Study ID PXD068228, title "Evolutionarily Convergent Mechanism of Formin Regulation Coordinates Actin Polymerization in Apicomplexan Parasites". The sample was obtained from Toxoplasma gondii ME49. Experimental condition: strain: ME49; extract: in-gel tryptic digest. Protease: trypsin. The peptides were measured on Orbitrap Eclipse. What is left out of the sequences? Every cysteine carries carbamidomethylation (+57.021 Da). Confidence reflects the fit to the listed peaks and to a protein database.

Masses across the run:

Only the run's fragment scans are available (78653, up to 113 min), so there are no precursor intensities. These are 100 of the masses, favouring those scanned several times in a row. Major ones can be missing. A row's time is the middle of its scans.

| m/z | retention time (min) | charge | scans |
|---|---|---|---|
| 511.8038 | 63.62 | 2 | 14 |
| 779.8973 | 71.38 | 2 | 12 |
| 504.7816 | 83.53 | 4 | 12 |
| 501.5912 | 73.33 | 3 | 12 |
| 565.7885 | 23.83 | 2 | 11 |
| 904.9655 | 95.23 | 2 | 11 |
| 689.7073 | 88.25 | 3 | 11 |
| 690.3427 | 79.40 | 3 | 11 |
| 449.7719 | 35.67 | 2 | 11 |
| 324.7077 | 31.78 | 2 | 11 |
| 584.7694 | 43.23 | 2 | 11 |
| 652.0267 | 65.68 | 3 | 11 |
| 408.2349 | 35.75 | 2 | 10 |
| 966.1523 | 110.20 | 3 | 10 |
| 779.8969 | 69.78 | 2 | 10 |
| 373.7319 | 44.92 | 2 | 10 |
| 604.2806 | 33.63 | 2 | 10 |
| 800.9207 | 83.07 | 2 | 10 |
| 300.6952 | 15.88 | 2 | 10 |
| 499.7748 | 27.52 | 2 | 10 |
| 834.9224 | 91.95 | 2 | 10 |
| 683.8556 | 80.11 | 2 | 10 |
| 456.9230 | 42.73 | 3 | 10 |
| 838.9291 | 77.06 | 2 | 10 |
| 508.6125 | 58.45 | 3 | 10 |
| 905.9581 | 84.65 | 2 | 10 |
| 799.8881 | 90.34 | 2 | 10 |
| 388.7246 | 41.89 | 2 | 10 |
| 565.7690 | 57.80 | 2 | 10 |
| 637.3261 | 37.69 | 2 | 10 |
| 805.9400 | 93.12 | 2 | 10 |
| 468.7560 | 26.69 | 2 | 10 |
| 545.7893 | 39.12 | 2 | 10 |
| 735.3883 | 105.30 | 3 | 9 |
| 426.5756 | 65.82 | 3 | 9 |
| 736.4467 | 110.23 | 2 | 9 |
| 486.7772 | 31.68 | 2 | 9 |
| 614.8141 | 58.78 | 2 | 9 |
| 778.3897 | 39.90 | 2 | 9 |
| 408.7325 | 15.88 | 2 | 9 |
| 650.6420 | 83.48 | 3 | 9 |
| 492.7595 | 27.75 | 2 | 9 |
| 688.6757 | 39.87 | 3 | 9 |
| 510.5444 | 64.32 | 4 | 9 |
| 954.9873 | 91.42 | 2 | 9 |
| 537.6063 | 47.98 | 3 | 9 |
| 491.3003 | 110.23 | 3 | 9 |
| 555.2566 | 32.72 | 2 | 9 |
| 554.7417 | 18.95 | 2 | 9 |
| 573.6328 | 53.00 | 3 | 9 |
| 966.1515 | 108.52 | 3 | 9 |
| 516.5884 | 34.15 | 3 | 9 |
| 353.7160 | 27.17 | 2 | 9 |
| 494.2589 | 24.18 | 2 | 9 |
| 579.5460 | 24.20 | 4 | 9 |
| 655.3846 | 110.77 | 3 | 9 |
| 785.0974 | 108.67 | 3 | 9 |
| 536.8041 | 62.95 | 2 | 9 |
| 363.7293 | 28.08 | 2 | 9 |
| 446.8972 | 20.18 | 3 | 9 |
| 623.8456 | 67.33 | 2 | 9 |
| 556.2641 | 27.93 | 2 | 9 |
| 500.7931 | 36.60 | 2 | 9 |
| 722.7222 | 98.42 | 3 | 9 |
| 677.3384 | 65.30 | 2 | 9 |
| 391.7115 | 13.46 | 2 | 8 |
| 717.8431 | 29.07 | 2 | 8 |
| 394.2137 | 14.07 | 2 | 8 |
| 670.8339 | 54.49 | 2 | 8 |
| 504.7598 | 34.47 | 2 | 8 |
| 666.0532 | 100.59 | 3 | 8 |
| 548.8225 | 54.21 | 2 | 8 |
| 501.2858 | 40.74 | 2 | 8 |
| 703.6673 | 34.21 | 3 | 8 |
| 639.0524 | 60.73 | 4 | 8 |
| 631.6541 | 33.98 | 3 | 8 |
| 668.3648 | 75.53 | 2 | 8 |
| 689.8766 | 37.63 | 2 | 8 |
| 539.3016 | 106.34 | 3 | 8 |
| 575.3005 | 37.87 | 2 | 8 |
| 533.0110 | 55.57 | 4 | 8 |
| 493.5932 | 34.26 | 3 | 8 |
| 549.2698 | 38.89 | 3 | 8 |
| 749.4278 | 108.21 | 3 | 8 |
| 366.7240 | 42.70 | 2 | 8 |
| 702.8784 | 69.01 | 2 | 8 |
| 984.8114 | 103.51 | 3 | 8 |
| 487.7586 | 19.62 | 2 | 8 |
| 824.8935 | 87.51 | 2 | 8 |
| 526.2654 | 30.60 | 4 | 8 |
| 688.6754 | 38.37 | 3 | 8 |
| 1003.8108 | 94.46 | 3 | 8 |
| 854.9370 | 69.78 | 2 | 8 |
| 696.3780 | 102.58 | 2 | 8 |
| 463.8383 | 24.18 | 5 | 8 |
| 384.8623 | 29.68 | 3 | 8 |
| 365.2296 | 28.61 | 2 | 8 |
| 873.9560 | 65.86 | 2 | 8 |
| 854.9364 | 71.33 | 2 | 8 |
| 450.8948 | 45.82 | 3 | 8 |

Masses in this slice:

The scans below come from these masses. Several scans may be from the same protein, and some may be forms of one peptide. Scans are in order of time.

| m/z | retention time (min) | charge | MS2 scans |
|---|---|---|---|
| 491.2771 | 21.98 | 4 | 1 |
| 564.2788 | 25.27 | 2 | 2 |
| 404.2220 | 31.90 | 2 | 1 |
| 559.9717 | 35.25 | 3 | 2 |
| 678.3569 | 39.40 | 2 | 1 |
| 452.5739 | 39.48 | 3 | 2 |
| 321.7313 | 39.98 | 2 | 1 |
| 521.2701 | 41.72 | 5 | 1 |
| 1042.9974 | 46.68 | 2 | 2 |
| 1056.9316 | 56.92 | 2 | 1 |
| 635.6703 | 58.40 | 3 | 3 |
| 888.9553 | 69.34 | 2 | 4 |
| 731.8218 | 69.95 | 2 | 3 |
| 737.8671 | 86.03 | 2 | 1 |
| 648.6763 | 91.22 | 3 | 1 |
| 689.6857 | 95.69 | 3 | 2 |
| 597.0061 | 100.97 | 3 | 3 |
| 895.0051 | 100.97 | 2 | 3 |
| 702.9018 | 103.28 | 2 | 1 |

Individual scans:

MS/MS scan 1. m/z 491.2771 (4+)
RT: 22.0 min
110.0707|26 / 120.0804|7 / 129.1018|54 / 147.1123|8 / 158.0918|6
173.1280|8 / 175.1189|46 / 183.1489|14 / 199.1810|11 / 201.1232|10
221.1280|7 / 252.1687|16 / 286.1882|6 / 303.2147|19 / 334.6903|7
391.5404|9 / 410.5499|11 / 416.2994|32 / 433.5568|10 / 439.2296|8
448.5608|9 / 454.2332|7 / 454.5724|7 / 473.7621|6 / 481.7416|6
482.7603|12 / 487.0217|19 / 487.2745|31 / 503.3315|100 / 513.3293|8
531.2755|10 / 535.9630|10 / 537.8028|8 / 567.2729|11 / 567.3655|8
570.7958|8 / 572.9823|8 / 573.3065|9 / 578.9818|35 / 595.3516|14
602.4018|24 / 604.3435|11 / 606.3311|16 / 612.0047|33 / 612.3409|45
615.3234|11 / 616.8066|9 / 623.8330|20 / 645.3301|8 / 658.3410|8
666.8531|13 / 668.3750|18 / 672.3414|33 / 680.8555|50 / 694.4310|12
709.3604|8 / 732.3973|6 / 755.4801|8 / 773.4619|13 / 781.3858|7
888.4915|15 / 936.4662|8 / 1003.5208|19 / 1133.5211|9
Interpretation: KVEVRPLHDDGNVSLKR (99%)
Identified fragments:
* 175.12 = y(1)
* 303.21 = y(2)
* 416.30 = y(3)
* 503.33 = y(4)
* 252.17 = y(4)^2
* 602.40 = y(5)
* 773.46 = y(7)
* 888.49 = y(8)
* 1003.52 = y(9)
* 570.80 = y(10)^2
* 535.96 = y(14)^3
* 578.98 = y(15)^3
* 612.00 = y(16)^3
* 537.80 = b(9)^2
* 623.83 = b(11)^2
* 680.86 = b(12)^2
* 454.23 = b(12)^3
* 158.09 = y(1)-NH3
* 286.19 = y(2)-NH3
* 666.85 = y(12)-H2O^2
* 595.35 = b(5)-NH3
* 615.32 = b(11)-NH3^2
* 672.34 = b(12)-NH3^2
* 487.02 = p-NH3^4
* 173.13 = internal SL-CO
* 201.12 = internal SL
* 110.07 = immonium H
* 487.27 = p-NH3^4 isotope
* 612.34 = y(16)^3 isotope

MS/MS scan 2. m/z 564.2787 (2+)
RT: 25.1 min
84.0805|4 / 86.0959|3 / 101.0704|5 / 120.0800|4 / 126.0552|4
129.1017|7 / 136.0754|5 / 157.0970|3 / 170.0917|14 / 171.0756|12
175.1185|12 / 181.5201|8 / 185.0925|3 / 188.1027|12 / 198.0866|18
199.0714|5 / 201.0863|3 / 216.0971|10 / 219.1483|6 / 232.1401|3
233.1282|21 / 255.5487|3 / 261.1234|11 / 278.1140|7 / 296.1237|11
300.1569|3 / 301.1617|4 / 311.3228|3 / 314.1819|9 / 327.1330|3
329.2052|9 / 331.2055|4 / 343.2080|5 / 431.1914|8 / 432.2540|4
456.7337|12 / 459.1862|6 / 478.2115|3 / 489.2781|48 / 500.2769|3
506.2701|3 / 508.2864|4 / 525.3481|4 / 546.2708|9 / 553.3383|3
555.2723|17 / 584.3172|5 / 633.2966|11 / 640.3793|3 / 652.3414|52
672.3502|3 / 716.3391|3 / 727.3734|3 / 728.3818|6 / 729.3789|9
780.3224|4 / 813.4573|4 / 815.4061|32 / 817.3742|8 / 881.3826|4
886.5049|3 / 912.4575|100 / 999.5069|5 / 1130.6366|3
Interpretation: QSPYYGTVGR (99%)
Identified fragments:
* 175.12 = y(1)
* 232.14 = y(2)
* 331.21 = y(3)
* 432.25 = y(4)
* 489.28 = y(5)
* 652.34 = y(6)
* 815.41 = y(7)
* 912.46 = y(8)
* 456.73 = y(8)^2
* 216.10 = b(2)
* 314.18 = y(3)-NH3
* 198.09 = b(2)-H2O
* 199.07 = b(2)-NH3
* 296.12 = b(3)-NH3
* 459.19 = b(4)-NH3
* 780.32 = b(7)-NH3
* 101.07 = a(1)
* 188.10 = a(2)
* 555.27 = p-H2O^2
* 129.10 = internal VG-CO
* 157.10 = internal VG
* 185.09 = internal SP
* 233.13 = internal PY-CO
* 261.12 = internal PY
* 327.13 = internal YY
* 136.08 = immonium Y

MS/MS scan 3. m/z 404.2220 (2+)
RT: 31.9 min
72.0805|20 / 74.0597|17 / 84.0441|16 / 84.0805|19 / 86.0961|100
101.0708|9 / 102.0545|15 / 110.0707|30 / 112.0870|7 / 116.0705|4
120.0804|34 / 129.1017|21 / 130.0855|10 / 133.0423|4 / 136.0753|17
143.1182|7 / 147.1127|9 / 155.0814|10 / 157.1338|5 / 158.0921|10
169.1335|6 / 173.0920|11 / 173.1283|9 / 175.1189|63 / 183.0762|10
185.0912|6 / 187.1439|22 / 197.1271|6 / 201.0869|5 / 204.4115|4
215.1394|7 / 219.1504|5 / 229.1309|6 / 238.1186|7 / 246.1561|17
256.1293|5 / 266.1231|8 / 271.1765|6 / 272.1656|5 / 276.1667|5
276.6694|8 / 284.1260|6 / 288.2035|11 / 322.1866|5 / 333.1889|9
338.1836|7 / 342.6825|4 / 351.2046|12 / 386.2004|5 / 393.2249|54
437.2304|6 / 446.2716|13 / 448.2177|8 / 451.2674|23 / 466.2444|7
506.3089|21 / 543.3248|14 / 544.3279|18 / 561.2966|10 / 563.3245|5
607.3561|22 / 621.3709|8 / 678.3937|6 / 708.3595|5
Interpretation: EATLFAR (99%)
Identified fragments:
* 175.12 = y(1)
* 246.16 = y(2)
* 393.22 = y(3)
* 506.31 = y(4)
* 607.36 = y(5)
* 678.39 = y(6)
* 201.09 = b(2)
* 158.09 = y(1)-NH3
* 229.13 = y(2)-NH3
* 183.08 = b(2)-H2O
* 284.13 = b(3)-H2O
* 102.05 = a(1)
* 173.09 = a(2)
* 187.14 = internal TL-CO
* 197.13 = internal TL-H2O
* 215.14 = internal TL
* 74.06 = immonium T
* 84.04 = immonium E-H2O
* 86.10 = immonium L/I
* 112.09 = immonium R-NH3
* 120.08 = immonium F
Looks chimeric with: SLHQLSPSALR (3+, m/z 403.56): y(2) 288.20, b(3) 338.18, y(4) 446.27, b(4) 466.24, y(5) 543.32

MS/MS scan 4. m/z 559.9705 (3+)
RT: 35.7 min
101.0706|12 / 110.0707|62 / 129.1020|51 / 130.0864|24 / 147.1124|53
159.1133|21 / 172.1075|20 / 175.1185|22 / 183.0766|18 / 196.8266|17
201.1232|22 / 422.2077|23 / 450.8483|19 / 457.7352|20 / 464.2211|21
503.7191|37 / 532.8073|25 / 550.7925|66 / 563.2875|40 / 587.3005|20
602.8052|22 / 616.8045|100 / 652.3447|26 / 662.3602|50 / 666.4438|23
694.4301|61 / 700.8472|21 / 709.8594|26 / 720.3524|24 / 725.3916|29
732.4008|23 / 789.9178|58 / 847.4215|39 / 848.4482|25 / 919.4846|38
Interpretation: VEVRPLHDDGNVSLK (99%)
Identified fragments:
* 147.11 = y(1)
* 732.40 = y(7)
* 847.42 = y(8)
* 725.39 = y(13)^2
* 789.92 = y(14)^2
* 694.43 = b(6)
* 616.80 = b(11)^2
* 709.86 = b(13)^2
* 129.10 = y(1)-H2O
* 130.09 = y(1)-NH3
* 700.85 = b(13)-H2O^2
* 201.12 = a(2)
* 110.07 = immonium H

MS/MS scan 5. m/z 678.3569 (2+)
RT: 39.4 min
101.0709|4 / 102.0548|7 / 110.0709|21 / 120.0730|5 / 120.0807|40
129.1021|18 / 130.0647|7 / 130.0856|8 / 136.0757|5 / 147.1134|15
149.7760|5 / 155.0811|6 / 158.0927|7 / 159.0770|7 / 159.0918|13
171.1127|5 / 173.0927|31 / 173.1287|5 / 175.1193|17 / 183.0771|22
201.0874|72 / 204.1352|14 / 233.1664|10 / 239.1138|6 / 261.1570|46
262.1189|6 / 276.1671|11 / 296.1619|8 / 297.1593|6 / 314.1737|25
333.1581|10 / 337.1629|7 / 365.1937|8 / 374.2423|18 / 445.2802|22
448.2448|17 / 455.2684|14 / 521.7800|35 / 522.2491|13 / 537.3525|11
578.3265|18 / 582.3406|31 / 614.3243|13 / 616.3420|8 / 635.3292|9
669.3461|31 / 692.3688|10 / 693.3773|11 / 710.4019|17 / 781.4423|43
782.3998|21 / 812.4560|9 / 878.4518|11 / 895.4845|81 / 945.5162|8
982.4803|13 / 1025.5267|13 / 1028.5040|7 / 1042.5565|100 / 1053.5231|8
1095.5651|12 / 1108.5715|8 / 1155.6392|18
Interpretation: EAIFNAQHAIGGK (99%)
Identified fragments:
* 147.11 = y(1)
* 204.14 = y(2)
* 261.16 = y(3)
* 374.24 = y(4)
* 445.28 = y(5)
* 582.34 = y(6)
* 710.40 = y(7)
* 781.44 = y(8)
* 895.48 = y(9)
* 448.24 = y(9)^2
* 1042.56 = y(10)
* 521.78 = y(10)^2
* 1155.64 = y(11)
* 578.33 = y(11)^2
* 201.09 = b(2)
* 314.17 = b(3)
* 982.48 = b(9)
* 1095.57 = b(10)
* 129.10 = y(1)-H2O
* 130.09 = y(1)-NH3
* 693.38 = y(7)-NH3
* 878.45 = y(9)-NH3
* 1025.53 = y(10)-NH3
* 183.08 = b(2)-H2O
* 296.16 = b(3)-H2O
* 102.05 = a(1)
* 173.09 = a(2)
* 171.11 = internal IG
* 262.12 = internal FN
* 333.16 = internal FNA
* 337.16 = internal AQH
* 101.07 = immonium Q
* 110.07 = immonium H
* 120.08 = immonium F

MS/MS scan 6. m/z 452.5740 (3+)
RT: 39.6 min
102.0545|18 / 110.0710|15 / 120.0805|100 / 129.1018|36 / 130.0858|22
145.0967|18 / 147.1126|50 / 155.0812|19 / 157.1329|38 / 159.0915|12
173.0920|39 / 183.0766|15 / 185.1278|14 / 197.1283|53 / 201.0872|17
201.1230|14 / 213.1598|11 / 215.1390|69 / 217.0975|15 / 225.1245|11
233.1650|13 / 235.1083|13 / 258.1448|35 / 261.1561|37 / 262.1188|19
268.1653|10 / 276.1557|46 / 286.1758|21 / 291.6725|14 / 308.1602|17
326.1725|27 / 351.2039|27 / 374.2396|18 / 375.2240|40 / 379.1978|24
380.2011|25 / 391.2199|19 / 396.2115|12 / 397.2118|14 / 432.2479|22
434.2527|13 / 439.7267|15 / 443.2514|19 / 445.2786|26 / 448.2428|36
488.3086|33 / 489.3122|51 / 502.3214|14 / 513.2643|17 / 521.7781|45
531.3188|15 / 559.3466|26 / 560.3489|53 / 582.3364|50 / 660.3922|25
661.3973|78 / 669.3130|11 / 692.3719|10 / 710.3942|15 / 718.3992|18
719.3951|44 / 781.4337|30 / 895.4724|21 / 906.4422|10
Same neutral mass as scan 5, at another charge and at about the same time. The peaks in common include scan 5's y(4), y(5), y(6), y(7), y(8), y(9), y(9)^2 and y(10)^2.
Interpretation: EAIFNAQHAIGGK (99%)
Identified fragments:
* 147.11 = y(1)
* 261.16 = y(3)
* 374.24 = y(4)
* 445.28 = y(5)
* 582.34 = y(6)
* 291.67 = y(6)^2
* 710.39 = y(7)
* 781.43 = y(8)
* 391.22 = y(8)^2
* 895.47 = y(9)
* 448.24 = y(9)^2
* 521.78 = y(10)^2
* 201.09 = b(2)
* 129.10 = y(1)-H2O
* 130.09 = y(1)-NH3
* 439.73 = y(9)-NH3^2
* 513.26 = y(10)-NH3^2
* 183.08 = b(2)-H2O
* 102.05 = a(1)
* 173.09 = a(2)
* 286.18 = a(3)
* 110.07 = immonium H
* 120.08 = immonium F
Looks chimeric with: ELTALVEK (2+, m/z 451.76): y(2) 276.16, y(3) 375.22, y(4) 488.31, y(5) 559.35, y(6) 660.39

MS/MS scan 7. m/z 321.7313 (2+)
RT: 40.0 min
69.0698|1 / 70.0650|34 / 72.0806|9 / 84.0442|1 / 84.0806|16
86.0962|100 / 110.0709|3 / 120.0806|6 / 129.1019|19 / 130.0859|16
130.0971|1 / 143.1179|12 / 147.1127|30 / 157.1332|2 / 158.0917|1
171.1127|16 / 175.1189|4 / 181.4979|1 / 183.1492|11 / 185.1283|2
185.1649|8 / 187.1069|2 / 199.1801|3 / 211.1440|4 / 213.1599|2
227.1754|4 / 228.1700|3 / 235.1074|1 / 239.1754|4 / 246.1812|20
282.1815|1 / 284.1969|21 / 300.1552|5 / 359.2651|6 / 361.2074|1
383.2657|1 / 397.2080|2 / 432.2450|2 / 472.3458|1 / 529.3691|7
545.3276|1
Interpretation: not identified

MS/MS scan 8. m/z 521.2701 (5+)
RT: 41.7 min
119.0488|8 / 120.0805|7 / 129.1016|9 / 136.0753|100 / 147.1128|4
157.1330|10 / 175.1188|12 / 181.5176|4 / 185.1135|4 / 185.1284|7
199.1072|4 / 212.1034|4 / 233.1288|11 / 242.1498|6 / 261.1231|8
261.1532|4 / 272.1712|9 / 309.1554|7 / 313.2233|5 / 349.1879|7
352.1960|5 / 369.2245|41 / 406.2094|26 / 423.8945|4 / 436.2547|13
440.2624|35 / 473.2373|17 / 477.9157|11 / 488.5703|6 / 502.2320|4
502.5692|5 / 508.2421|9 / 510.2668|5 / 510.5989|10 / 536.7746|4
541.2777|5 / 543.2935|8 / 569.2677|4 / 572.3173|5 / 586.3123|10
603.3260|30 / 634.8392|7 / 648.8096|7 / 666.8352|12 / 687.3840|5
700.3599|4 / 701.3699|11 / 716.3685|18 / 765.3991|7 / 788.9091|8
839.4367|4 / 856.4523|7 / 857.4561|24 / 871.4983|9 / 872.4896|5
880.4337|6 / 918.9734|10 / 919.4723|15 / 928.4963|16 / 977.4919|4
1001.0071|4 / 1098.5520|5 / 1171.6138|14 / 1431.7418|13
Interpretation: YPPPHAVAHQPHVPPPGGYYAPPR (99%)
Identified fragments:
* 175.12 = y(1)
* 272.17 = y(2)
* 369.22 = y(3)
* 185.11 = y(3)^2
* 440.26 = y(4)
* 603.33 = y(5)
* 880.43 = y(8)
* 977.49 = y(9)
* 1171.61 = y(22)^2
* 261.12 = b(2)
* 1098.55 = b(10)
* 666.84 = b(12)^2
* 1431.74 = b(13)
* 716.37 = b(13)^2
* 477.92 = b(13)^3
* 510.27 = b(14)^3
* 918.97 = b(18)^2
* 352.20 = y(3)-NH3
* 233.13 = a(2)
* 212.10 = internal PGG
* 242.15 = internal AVA
* 309.16 = internal PPGG
* 349.19 = internal PPPG
* 406.21 = internal PPPGG
* 136.08 = immonium Y
* 919.47 = b(18)^2 isotope

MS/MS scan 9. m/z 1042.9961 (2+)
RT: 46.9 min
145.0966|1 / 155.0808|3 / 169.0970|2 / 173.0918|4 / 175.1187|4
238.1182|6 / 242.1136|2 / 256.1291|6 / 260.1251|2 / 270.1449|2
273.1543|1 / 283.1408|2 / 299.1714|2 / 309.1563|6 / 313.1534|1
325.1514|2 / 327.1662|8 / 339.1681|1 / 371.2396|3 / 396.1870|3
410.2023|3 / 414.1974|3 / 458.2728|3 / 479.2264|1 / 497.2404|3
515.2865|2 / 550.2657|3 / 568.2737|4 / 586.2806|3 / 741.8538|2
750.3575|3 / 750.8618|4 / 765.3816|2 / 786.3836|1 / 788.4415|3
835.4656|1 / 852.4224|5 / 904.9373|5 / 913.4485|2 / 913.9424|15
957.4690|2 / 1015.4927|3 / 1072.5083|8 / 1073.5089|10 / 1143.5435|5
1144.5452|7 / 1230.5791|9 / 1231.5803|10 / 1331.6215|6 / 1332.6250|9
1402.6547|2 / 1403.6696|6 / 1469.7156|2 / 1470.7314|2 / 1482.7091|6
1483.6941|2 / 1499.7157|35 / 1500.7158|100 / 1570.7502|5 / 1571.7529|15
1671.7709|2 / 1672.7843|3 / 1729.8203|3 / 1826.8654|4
Interpretation: TASPGTAPATSAGYSSGYSPVR (99%)
Identified fragments:
* 175.12 = y(1)
* 371.24 = y(3)
* 458.27 = y(4)
* 765.38 = y(7)
* 852.42 = y(8)
* 1015.49 = y(9)
* 1072.51 = y(10)
* 1143.54 = y(11)
* 1230.58 = y(12)
* 1331.62 = y(13)
* 1402.65 = y(14)
* 1499.72 = y(15)
* 750.36 = y(15)^2
* 1570.75 = y(16)
* 1671.77 = y(17)
* 913.45 = y(19)^2
* 173.09 = b(2)
* 260.13 = b(3)
* 414.20 = b(5)
* 586.28 = b(7)
* 741.85 = y(15)-NH3^2
* 904.94 = y(19)-NH3^2
* 155.08 = b(2)-H2O
* 242.11 = b(3)-H2O
* 339.17 = b(4)-H2O
* 396.19 = b(5)-H2O
* 497.24 = b(6)-H2O
* 568.27 = b(7)-H2O
* 145.10 = a(2)
* 238.12 = internal ASP-H2O
* 256.13 = internal ASP
* 270.14 = internal TAP
* 313.15 = internal ASPG
* 327.17 = internal PGTA
* 750.86 = y(15)^2 isotope
* 1073.51 = y(10) isotope
* 1144.55 = y(11) isotope
* 1231.58 = y(12) isotope
* 1332.63 = y(13) isotope
* 1672.78 = y(17) isotope

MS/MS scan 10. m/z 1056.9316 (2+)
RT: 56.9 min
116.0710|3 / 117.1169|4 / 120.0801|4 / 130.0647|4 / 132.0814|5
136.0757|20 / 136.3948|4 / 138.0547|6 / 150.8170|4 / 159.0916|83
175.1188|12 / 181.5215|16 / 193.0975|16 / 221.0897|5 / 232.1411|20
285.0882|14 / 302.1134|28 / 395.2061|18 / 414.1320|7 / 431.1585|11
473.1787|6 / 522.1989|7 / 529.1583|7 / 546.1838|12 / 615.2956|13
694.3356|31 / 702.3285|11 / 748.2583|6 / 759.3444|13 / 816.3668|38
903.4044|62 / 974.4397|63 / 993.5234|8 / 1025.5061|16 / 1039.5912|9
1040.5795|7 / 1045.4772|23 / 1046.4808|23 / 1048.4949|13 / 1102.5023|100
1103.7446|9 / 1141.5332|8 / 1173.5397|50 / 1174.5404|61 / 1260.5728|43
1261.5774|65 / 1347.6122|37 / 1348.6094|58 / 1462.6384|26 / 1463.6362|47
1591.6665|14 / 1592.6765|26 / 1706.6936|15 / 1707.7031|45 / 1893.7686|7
Interpretation: GYWDEDSSAGAASGGSGYYGR (99%)
Identified fragments:
* 175.12 = y(1)
* 232.14 = y(2)
* 395.21 = y(3)
* 615.30 = y(5)
* 702.33 = y(6)
* 759.34 = y(7)
* 816.37 = y(8)
* 903.40 = y(9)
* 974.44 = y(10)
* 1045.48 = y(11)
* 1102.50 = y(12)
* 1173.54 = y(13)
* 1260.57 = y(14)
* 1347.61 = y(15)
* 1462.64 = y(16)
* 1591.67 = y(17)
* 1706.69 = y(18)
* 221.09 = b(2)
* 522.20 = b(4)
* 748.26 = b(6)-H2O
* 193.10 = a(2)
* 302.11 = internal WD
* 431.16 = internal WDE
* 546.18 = internal WDED
* 136.08 = immonium Y
* 159.09 = immonium W
* 1046.48 = y(11) isotope
* 1174.54 = y(13) isotope
* 1261.58 = y(14) isotope
* 1348.61 = y(15) isotope
* 1463.64 = y(16) isotope
* 1592.68 = y(17) isotope

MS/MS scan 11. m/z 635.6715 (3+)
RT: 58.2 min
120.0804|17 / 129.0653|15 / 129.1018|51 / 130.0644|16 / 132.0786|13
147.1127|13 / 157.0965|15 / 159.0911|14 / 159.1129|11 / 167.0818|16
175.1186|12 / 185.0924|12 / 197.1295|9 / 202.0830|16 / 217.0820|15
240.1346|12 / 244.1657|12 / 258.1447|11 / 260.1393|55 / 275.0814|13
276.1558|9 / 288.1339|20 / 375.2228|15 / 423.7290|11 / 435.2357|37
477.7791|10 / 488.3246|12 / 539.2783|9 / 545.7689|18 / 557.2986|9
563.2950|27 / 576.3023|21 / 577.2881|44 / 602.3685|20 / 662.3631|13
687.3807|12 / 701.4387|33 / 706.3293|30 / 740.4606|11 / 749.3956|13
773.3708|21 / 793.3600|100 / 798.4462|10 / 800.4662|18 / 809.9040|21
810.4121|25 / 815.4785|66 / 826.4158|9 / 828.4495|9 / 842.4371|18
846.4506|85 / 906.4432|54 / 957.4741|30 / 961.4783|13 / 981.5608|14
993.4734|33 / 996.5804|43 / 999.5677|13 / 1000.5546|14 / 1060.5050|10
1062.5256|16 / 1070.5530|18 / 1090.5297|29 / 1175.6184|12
Interpretation: KIFVGGVNPSLSESDVEK (99%)
Identified fragments:
* 147.11 = y(1)
* 276.16 = y(2)
* 375.22 = y(3)
* 577.29 = y(5)
* 706.33 = y(6)
* 793.36 = y(7)
* 906.44 = y(8)
* 993.47 = y(9)
* 1090.53 = y(10)
* 545.77 = y(10)^2
* 488.32 = b(4)
* 602.37 = b(6)
* 701.44 = b(7)
* 815.48 = b(8)
* 999.57 = b(10)
* 129.10 = y(1)-H2O
* 258.14 = y(2)-H2O
* 798.45 = b(8)-NH3
* 981.56 = b(10)-H2O
* 120.08 = immonium F

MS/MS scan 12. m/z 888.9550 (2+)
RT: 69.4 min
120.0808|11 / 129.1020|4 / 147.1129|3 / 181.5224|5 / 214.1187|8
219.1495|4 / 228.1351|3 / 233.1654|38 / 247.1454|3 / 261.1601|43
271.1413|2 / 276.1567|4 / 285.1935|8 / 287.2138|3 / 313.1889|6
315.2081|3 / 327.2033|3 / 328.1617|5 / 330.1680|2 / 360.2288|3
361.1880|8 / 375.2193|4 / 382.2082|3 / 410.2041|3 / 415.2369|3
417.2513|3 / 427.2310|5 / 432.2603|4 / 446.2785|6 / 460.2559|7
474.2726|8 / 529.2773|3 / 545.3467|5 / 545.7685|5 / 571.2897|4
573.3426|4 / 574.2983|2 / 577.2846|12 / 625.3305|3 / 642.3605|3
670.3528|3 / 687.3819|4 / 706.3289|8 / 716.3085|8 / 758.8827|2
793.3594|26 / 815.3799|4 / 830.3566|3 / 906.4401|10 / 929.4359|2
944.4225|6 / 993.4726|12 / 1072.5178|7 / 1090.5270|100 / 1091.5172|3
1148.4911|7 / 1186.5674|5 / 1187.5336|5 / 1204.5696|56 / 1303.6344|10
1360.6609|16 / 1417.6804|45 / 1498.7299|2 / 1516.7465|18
Relative to scan 11, the neutral mass is about 128.10 Da lighter. Recurring here: scan 11's y(3), y(5), y(6), y(7), y(8), y(9), y(10) and y(10)^2. Moved by the same mass: that scan's b(4) to 360.23 (b(3) here), b(6) to 474.27 (b(5) here), b(7) to 573.34 (b(6) here), b(8) to 687.38 (b(7) here).
Interpretation: IFVGGVNPSLSESDVEK (99%)
Identified fragments:
* 147.11 = y(1)
* 276.16 = y(2)
* 375.22 = y(3)
* 577.28 = y(5)
* 706.33 = y(6)
* 793.36 = y(7)
* 906.44 = y(8)
* 993.47 = y(9)
* 1090.53 = y(10)
* 545.77 = y(10)^2
* 1204.57 = y(11)
* 1303.63 = y(12)
* 1360.66 = y(13)
* 1417.68 = y(14)
* 1516.75 = y(15)
* 758.88 = y(15)^2
* 261.16 = b(2)
* 360.23 = b(3)
* 417.25 = b(4)
* 474.27 = b(5)
* 573.34 = b(6)
* 687.38 = b(7)
* 129.10 = y(1)-H2O
* 1072.52 = y(10)-H2O
* 1186.57 = y(11)-H2O
* 1187.53 = y(11)-NH3
* 1498.73 = y(15)-H2O
* 670.35 = b(7)-NH3
* 233.17 = a(2)
* 446.28 = a(5)
* 545.35 = a(6)
* 214.12 = internal VN
* 219.15 = internal FV-CO
* 247.15 = internal FV
* 271.14 = internal GVN
* 313.19 = internal VGGV
* 328.16 = internal GGVN
* 330.17 = internal LSE
* 361.19 = internal FVGG
* 120.08 = immonium F

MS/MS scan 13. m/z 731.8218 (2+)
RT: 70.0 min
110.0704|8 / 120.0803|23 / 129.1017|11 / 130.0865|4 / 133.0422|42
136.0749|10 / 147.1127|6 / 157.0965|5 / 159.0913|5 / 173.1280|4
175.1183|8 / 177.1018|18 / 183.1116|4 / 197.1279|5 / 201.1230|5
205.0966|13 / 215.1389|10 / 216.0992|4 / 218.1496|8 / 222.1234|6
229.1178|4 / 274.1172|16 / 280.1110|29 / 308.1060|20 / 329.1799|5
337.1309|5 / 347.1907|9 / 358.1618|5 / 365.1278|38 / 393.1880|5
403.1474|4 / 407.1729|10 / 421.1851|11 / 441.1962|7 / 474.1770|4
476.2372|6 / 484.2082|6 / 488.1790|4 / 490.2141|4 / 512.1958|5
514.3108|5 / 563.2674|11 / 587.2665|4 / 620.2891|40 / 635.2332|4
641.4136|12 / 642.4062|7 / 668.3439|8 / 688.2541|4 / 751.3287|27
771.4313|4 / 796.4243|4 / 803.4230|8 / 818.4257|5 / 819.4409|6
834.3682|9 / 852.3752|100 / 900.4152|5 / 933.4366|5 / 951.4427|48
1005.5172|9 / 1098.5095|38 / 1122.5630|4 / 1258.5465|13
Interpretation: GFCFVTMGSEEAK (99%)
Identified fragments:
* 147.11 = y(1)
* 218.15 = y(2)
* 347.19 = y(3)
* 476.24 = y(4)
* 563.27 = y(5)
* 620.29 = y(6)
* 751.33 = y(7)
* 852.38 = y(8)
* 951.44 = y(9)
* 1098.51 = y(10)
* 1258.55 = y(11)
* 205.10 = b(2)
* 365.13 = b(3)
* 512.20 = b(4)
* 129.10 = y(1)-H2O
* 130.09 = y(1)-NH3
* 201.12 = y(2)-NH3
* 329.18 = y(3)-H2O
* 834.37 = y(8)-H2O
* 933.44 = y(9)-H2O
* 177.10 = a(2)
* 337.13 = a(3)
* 280.11 = internal FC-CO
* 308.11 = internal FC
* 403.15 = internal GSEE
* 407.17 = internal CFV
* 120.08 = immonium F
* 133.04 = immonium C(cam)

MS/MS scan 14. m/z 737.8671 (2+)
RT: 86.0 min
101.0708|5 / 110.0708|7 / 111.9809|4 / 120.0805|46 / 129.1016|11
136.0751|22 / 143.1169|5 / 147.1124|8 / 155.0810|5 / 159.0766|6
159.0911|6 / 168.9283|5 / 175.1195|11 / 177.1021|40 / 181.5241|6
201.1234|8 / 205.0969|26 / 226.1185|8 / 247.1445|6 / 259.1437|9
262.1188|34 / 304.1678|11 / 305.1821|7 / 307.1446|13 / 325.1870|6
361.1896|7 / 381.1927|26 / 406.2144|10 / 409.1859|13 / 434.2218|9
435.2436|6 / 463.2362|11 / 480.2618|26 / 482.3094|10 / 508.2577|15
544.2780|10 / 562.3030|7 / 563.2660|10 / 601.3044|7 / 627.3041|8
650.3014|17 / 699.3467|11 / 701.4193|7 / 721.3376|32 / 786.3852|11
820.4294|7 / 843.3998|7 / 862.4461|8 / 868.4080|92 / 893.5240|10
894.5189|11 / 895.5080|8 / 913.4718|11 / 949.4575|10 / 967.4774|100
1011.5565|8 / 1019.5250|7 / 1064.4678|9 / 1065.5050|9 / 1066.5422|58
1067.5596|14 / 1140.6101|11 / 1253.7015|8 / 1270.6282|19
Interpretation: GFGFVVFASEESAK (99%)
Identified fragments:
* 147.11 = y(1)
* 305.18 = y(3)
* 434.22 = y(4)
* 563.27 = y(5)
* 650.30 = y(6)
* 721.34 = y(7)
* 868.41 = y(8)
* 967.48 = y(9)
* 1066.54 = y(10)
* 1270.63 = y(12)
* 205.10 = b(2)
* 262.12 = b(3)
* 409.19 = b(4)
* 508.26 = b(5)
* 129.10 = y(1)-H2O
* 201.12 = y(2)-NH3
* 949.46 = y(9)-H2O
* 627.30 = y(12)-NH3^2
* 177.10 = a(2)
* 381.19 = a(4)
* 480.26 = a(5)
* 159.08 = internal AS
* 247.14 = internal FV
* 304.17 = internal GFV
* 120.08 = immonium F

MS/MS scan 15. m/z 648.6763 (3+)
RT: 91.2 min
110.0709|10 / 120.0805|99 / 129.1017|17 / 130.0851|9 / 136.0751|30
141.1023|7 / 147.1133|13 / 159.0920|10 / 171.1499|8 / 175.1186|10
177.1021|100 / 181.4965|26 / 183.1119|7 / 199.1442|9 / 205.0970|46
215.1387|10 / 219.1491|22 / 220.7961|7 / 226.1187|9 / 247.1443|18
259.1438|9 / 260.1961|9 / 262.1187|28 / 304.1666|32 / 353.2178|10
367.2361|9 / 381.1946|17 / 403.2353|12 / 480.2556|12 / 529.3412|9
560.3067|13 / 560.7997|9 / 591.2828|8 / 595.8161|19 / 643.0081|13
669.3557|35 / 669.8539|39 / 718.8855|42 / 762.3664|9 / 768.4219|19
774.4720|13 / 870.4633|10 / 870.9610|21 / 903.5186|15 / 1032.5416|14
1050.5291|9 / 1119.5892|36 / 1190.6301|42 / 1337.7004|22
Against scan 14, the neutral mass is about 469.29 Da heavier. Recurring here: scan 14's b(2), b(3) and y(1). Shifted by that mass: that scan's y(3) to 774.47 (y(7) here), y(4) to 903.52 (y(8) here), y(5) to 1032.54 (y(9) here), y(6) to 1119.59 (y(10) here), y(7) to 1190.63 (y(11) here).
Interpretation: GFGFVVFASEESAKEVLK (99%)
Identified fragments:
* 147.11 = y(1)
* 260.20 = y(2)
* 774.47 = y(7)
* 903.52 = y(8)
* 1032.54 = y(9)
* 1119.59 = y(10)
* 560.31 = y(10)^2
* 1190.63 = y(11)
* 595.82 = y(11)^2
* 1337.70 = y(12)
* 669.36 = y(12)^2
* 718.89 = y(13)^2
* 768.42 = y(14)^2
* 870.46 = y(16)^2
* 205.10 = b(2)
* 262.12 = b(3)
* 129.10 = y(1)-H2O
* 130.09 = y(1)-NH3
* 177.10 = a(2)
* 643.01 = p-NH3^3
* 171.15 = internal VV-CO
* 199.14 = internal VV
* 219.15 = internal FV-CO
* 247.14 = internal FV
* 304.17 = internal GFV
* 403.24 = internal GFVV
* 120.08 = immonium F
* 669.85 = y(12)^2 isotope

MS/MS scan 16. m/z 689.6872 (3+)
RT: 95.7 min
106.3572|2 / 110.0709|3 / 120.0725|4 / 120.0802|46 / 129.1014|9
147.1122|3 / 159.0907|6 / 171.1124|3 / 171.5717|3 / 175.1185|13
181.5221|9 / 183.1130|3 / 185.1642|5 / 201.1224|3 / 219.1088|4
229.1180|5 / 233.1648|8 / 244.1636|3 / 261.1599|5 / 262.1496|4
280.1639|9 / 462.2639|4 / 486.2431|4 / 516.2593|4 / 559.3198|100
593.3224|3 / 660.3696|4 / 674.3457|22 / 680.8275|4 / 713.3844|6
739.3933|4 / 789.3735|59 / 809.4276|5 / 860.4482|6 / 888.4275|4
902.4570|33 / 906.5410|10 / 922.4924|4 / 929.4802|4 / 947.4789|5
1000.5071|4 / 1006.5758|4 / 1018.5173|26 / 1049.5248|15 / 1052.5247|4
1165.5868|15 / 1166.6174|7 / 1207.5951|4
Interpretation: LKDENLFSAFLDDPSISR (98%)
Identified fragments:
* 175.12 = y(1)
* 262.15 = y(2)
* 462.26 = y(4)
* 559.32 = y(5)
* 280.16 = y(5)^2
* 674.35 = y(6)
* 789.37 = y(7)
* 902.46 = y(8)
* 1049.52 = y(9)
* 1207.60 = y(11)
* 713.38 = b(6)
* 860.45 = b(7)
* 947.48 = b(8)
* 1018.52 = b(9)
* 1165.59 = b(10)
* 516.26 = y(9)-H2O^2
* 929.48 = b(8)-H2O
* 1000.51 = b(9)-H2O
* 183.11 = internal SI-H2O
* 201.12 = internal SI
* 229.12 = internal LD
* 233.16 = internal LF-CO
* 261.16 = internal LF
* 120.08 = immonium F

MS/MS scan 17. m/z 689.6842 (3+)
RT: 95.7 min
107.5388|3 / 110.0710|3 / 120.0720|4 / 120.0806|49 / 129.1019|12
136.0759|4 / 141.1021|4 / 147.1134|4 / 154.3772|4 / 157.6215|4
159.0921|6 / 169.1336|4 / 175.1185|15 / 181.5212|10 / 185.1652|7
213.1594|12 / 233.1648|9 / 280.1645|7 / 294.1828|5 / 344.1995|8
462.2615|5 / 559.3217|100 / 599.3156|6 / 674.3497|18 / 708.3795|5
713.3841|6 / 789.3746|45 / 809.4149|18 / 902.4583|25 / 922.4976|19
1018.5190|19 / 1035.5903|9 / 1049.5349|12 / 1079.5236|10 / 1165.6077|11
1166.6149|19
Same precursor as scan 16 and at about the same time. Shared peaks include that scan's y(1), y(4), y(5), y(5)^2, y(6), y(7), y(8) and y(9).
Interpretation: LKDENLFSAFLDDPSISR (90%)
Identified fragments:
* 175.12 = y(1)
* 462.26 = y(4)
* 559.32 = y(5)
* 280.16 = y(5)^2
* 674.35 = y(6)
* 789.37 = y(7)
* 902.46 = y(8)
* 1049.53 = y(9)
* 713.38 = b(6)
* 1018.52 = b(9)
* 1165.61 = b(10)
* 120.08 = immonium F

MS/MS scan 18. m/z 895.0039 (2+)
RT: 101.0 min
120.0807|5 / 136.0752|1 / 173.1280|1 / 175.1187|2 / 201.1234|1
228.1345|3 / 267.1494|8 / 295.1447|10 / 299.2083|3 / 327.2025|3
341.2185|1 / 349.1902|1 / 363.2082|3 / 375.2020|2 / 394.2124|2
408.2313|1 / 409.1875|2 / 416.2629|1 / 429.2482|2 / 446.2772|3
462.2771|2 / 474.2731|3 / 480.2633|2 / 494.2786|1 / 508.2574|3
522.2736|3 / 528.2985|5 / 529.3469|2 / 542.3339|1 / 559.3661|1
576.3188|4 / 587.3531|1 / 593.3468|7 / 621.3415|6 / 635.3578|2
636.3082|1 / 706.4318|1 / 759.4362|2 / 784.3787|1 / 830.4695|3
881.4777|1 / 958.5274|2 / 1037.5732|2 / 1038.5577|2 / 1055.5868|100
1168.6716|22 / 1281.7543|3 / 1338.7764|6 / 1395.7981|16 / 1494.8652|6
Interpretation: FFVGGIIPQATELQIR (99%)
Identified fragments:
* 175.12 = y(1)
* 416.26 = y(3)
* 529.35 = y(4)
* 759.44 = y(6)
* 830.47 = y(7)
* 958.53 = y(8)
* 1055.59 = y(9)
* 528.30 = y(9)^2
* 1168.67 = y(10)
* 1281.75 = y(11)
* 1338.78 = y(12)
* 1395.80 = y(13)
* 1494.87 = y(14)
* 295.14 = b(2)
* 394.21 = b(3)
* 508.26 = b(5)
* 621.34 = b(6)
* 1037.57 = y(9)-H2O
* 1038.56 = y(9)-NH3
* 267.15 = a(2)
* 480.26 = a(5)
* 593.35 = a(6)
* 228.13 = internal GGI
* 327.20 = internal VGGI
* 341.22 = internal GGII
* 120.08 = immonium F

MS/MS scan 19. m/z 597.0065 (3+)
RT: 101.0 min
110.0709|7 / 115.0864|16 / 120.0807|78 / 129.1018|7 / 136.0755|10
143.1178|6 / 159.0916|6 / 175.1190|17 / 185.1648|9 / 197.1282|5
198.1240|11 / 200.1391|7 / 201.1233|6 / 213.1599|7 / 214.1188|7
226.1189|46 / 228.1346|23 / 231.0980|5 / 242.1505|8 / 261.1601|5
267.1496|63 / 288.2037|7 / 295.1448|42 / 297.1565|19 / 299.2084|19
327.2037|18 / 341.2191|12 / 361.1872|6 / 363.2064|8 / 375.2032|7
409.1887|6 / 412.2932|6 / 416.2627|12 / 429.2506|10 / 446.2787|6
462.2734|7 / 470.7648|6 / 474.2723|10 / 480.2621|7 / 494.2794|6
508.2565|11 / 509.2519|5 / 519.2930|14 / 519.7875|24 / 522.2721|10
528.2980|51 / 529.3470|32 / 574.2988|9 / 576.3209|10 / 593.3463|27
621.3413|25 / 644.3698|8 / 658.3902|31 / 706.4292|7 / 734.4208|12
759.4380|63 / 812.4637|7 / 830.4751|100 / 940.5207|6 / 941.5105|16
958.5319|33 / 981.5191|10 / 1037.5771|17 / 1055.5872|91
The same neutral mass as scan 18, at another charge and at about the same time. Shared peaks include that scan's y(1), y(3), y(4), y(6), y(7), y(8), y(9) and y(9)^2.
Interpretation: FFVGGIIPQATELQIR (99%)
Identified fragments:
* 175.12 = y(1)
* 288.20 = y(2)
* 416.26 = y(3)
* 529.35 = y(4)
* 658.39 = y(5)
* 759.44 = y(6)
* 830.48 = y(7)
* 958.53 = y(8)
* 1055.59 = y(9)
* 528.30 = y(9)^2
* 295.14 = b(2)
* 508.26 = b(5)
* 621.34 = b(6)
* 734.42 = b(7)
* 812.46 = y(7)-H2O
* 940.52 = y(8)-H2O
* 470.76 = y(8)-H2O^2
* 1037.58 = y(9)-H2O
* 519.29 = y(9)-H2O^2
* 519.79 = y(9)-NH3^2
* 576.32 = y(10)-NH3^2
* 267.15 = a(2)
* 480.26 = a(5)
* 593.35 = a(6)
* 706.43 = a(7)
* 198.12 = internal PQ-CO
* 214.12 = internal VGG
* 226.12 = internal PQ
* 228.13 = internal GGI
* 231.10 = internal TE
* 242.15 = internal LQ
* 297.16 = internal PQA
* 327.20 = internal VGGI
* 341.22 = internal GGII
* 361.19 = internal FVGG
* 120.08 = immonium F

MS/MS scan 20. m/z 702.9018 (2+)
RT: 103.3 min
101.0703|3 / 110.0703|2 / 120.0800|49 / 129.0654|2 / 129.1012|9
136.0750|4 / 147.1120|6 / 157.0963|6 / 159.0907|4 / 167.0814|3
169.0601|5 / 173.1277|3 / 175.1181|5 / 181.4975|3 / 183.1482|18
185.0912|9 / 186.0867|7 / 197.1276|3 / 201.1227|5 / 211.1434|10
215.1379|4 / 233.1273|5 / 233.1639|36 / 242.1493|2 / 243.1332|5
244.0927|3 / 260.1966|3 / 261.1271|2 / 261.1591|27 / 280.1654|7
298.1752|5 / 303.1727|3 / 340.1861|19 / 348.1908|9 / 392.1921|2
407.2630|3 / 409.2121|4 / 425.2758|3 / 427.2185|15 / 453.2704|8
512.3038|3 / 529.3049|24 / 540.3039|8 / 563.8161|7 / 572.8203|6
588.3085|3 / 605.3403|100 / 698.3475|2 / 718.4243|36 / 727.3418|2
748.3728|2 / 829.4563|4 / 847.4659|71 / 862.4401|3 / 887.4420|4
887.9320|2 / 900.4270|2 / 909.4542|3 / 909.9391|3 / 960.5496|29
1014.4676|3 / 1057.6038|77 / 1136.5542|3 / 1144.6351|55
Interpretation: FLSPIEIPVFSR (99%)
Identified fragments:
* 175.12 = y(1)
* 605.34 = y(5)
* 718.42 = y(6)
* 847.47 = y(7)
* 960.55 = y(8)
* 1057.60 = y(9)
* 529.30 = y(9)^2
* 1144.64 = y(10)
* 572.82 = y(10)^2
* 261.16 = b(2)
* 348.19 = b(3)
* 392.19 = y(3)-NH3
* 588.31 = y(5)-NH3
* 829.46 = y(7)-H2O
* 563.82 = y(10)-H2O^2
* 233.16 = a(2)
* 157.10 = internal SP-CO
* 167.08 = internal SP-H2O
* 173.13 = internal LS-CO
* 183.15 = internal PI-CO
* 185.09 = internal SP
* 197.13 = internal PV
* 201.12 = internal LS
* 211.14 = internal PI
* 215.14 = internal IE-CO
* 243.13 = internal IE
* 280.17 = internal LSP-H2O
* 298.18 = internal LSP
* 340.19 = internal PIE
* 427.22 = internal SPIE
* 453.27 = internal PIEI
* 120.08 = immonium F

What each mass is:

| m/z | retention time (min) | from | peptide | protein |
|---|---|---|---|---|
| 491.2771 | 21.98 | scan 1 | KVEVRPLHDDGNVSLKR | RNA recognition motif-containing protein (A0A125YR63) |
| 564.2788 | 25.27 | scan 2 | QSPYYGTVGR | RNA recognition motif-containing protein (A0A125YR63) |
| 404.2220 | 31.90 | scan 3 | EATLFAR | Uncharacterized protein (S8F315) |
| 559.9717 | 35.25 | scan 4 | VEVRPLHDDGNVSLK | RNA recognition motif-containing protein (A0A125YR63) |
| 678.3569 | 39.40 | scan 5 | EAIFNAQHAIGGK | RNA recognition motif-containing protein (A0A125YR63) |
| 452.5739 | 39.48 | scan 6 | EAIFNAQHAIGGK | RNA recognition motif-containing protein (A0A125YR63) |
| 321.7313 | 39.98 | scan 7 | unlabelled | - |
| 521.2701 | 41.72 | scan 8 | YPPPHAVAHQPHVPPPGGYYAPPR | RNA recognition motif-containing protein (A0A125YR63) |
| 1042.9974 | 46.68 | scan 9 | TASPGTAPATSAGYSSGYSPVR | RNA recognition motif-containing protein (A0A125YR63) |
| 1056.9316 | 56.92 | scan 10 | GYWDEDSSAGAASGGSGYYGR | RNA recognition motif-containing protein (A0A125YR63) |
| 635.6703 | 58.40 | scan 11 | KIFVGGVNPSLSESDVEK | RNA recognition motif-containing protein (A0A125YR63) |
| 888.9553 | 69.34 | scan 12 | IFVGGVNPSLSESDVEK | RNA recognition motif-containing protein (A0A125YR63) |
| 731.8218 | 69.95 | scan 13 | GFCFVTMGSEEAK | RNA recognition motif-containing protein (A0A125YR63) |
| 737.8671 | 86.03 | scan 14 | GFGFVVFASEESAK | RNA recognition motif-containing protein (A0A125YR63) |
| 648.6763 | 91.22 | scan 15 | GFGFVVFASEESAKEVLK | RNA recognition motif-containing protein (A0A125YR63) |
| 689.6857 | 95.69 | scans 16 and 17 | LKDENLFSAFLDDPSISR | Uncharacterized protein (S8F315) |
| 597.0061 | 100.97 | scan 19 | FFVGGIIPQATELQIR | RNA recognition motif-containing protein (A0A125YR63) |
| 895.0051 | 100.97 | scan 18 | FFVGGIIPQATELQIR | RNA recognition motif-containing protein (A0A125YR63) |
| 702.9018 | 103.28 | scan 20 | FLSPIEIPVFSR | Uncharacterized protein (S8F315) |

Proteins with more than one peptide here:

- Scans 1, 2, 4, 5, 6, 8, 9, 10, 11, 12, 13, 14, 15, 18 and 19: 13 peptides of RNA recognition motif-containing protein (TGME49_265530, A0A125YR63). These scans cover residues 111-126, 151-211, 235-252, 297-320 and 432-484 of its 492 residues.
- Scans 3, 16, 17 and 20: 3 peptides of Uncharacterized protein (TGME49_230220, S8F315). These scans cover residues 86-97, 168-174 and 516-533 of its 1241 residues.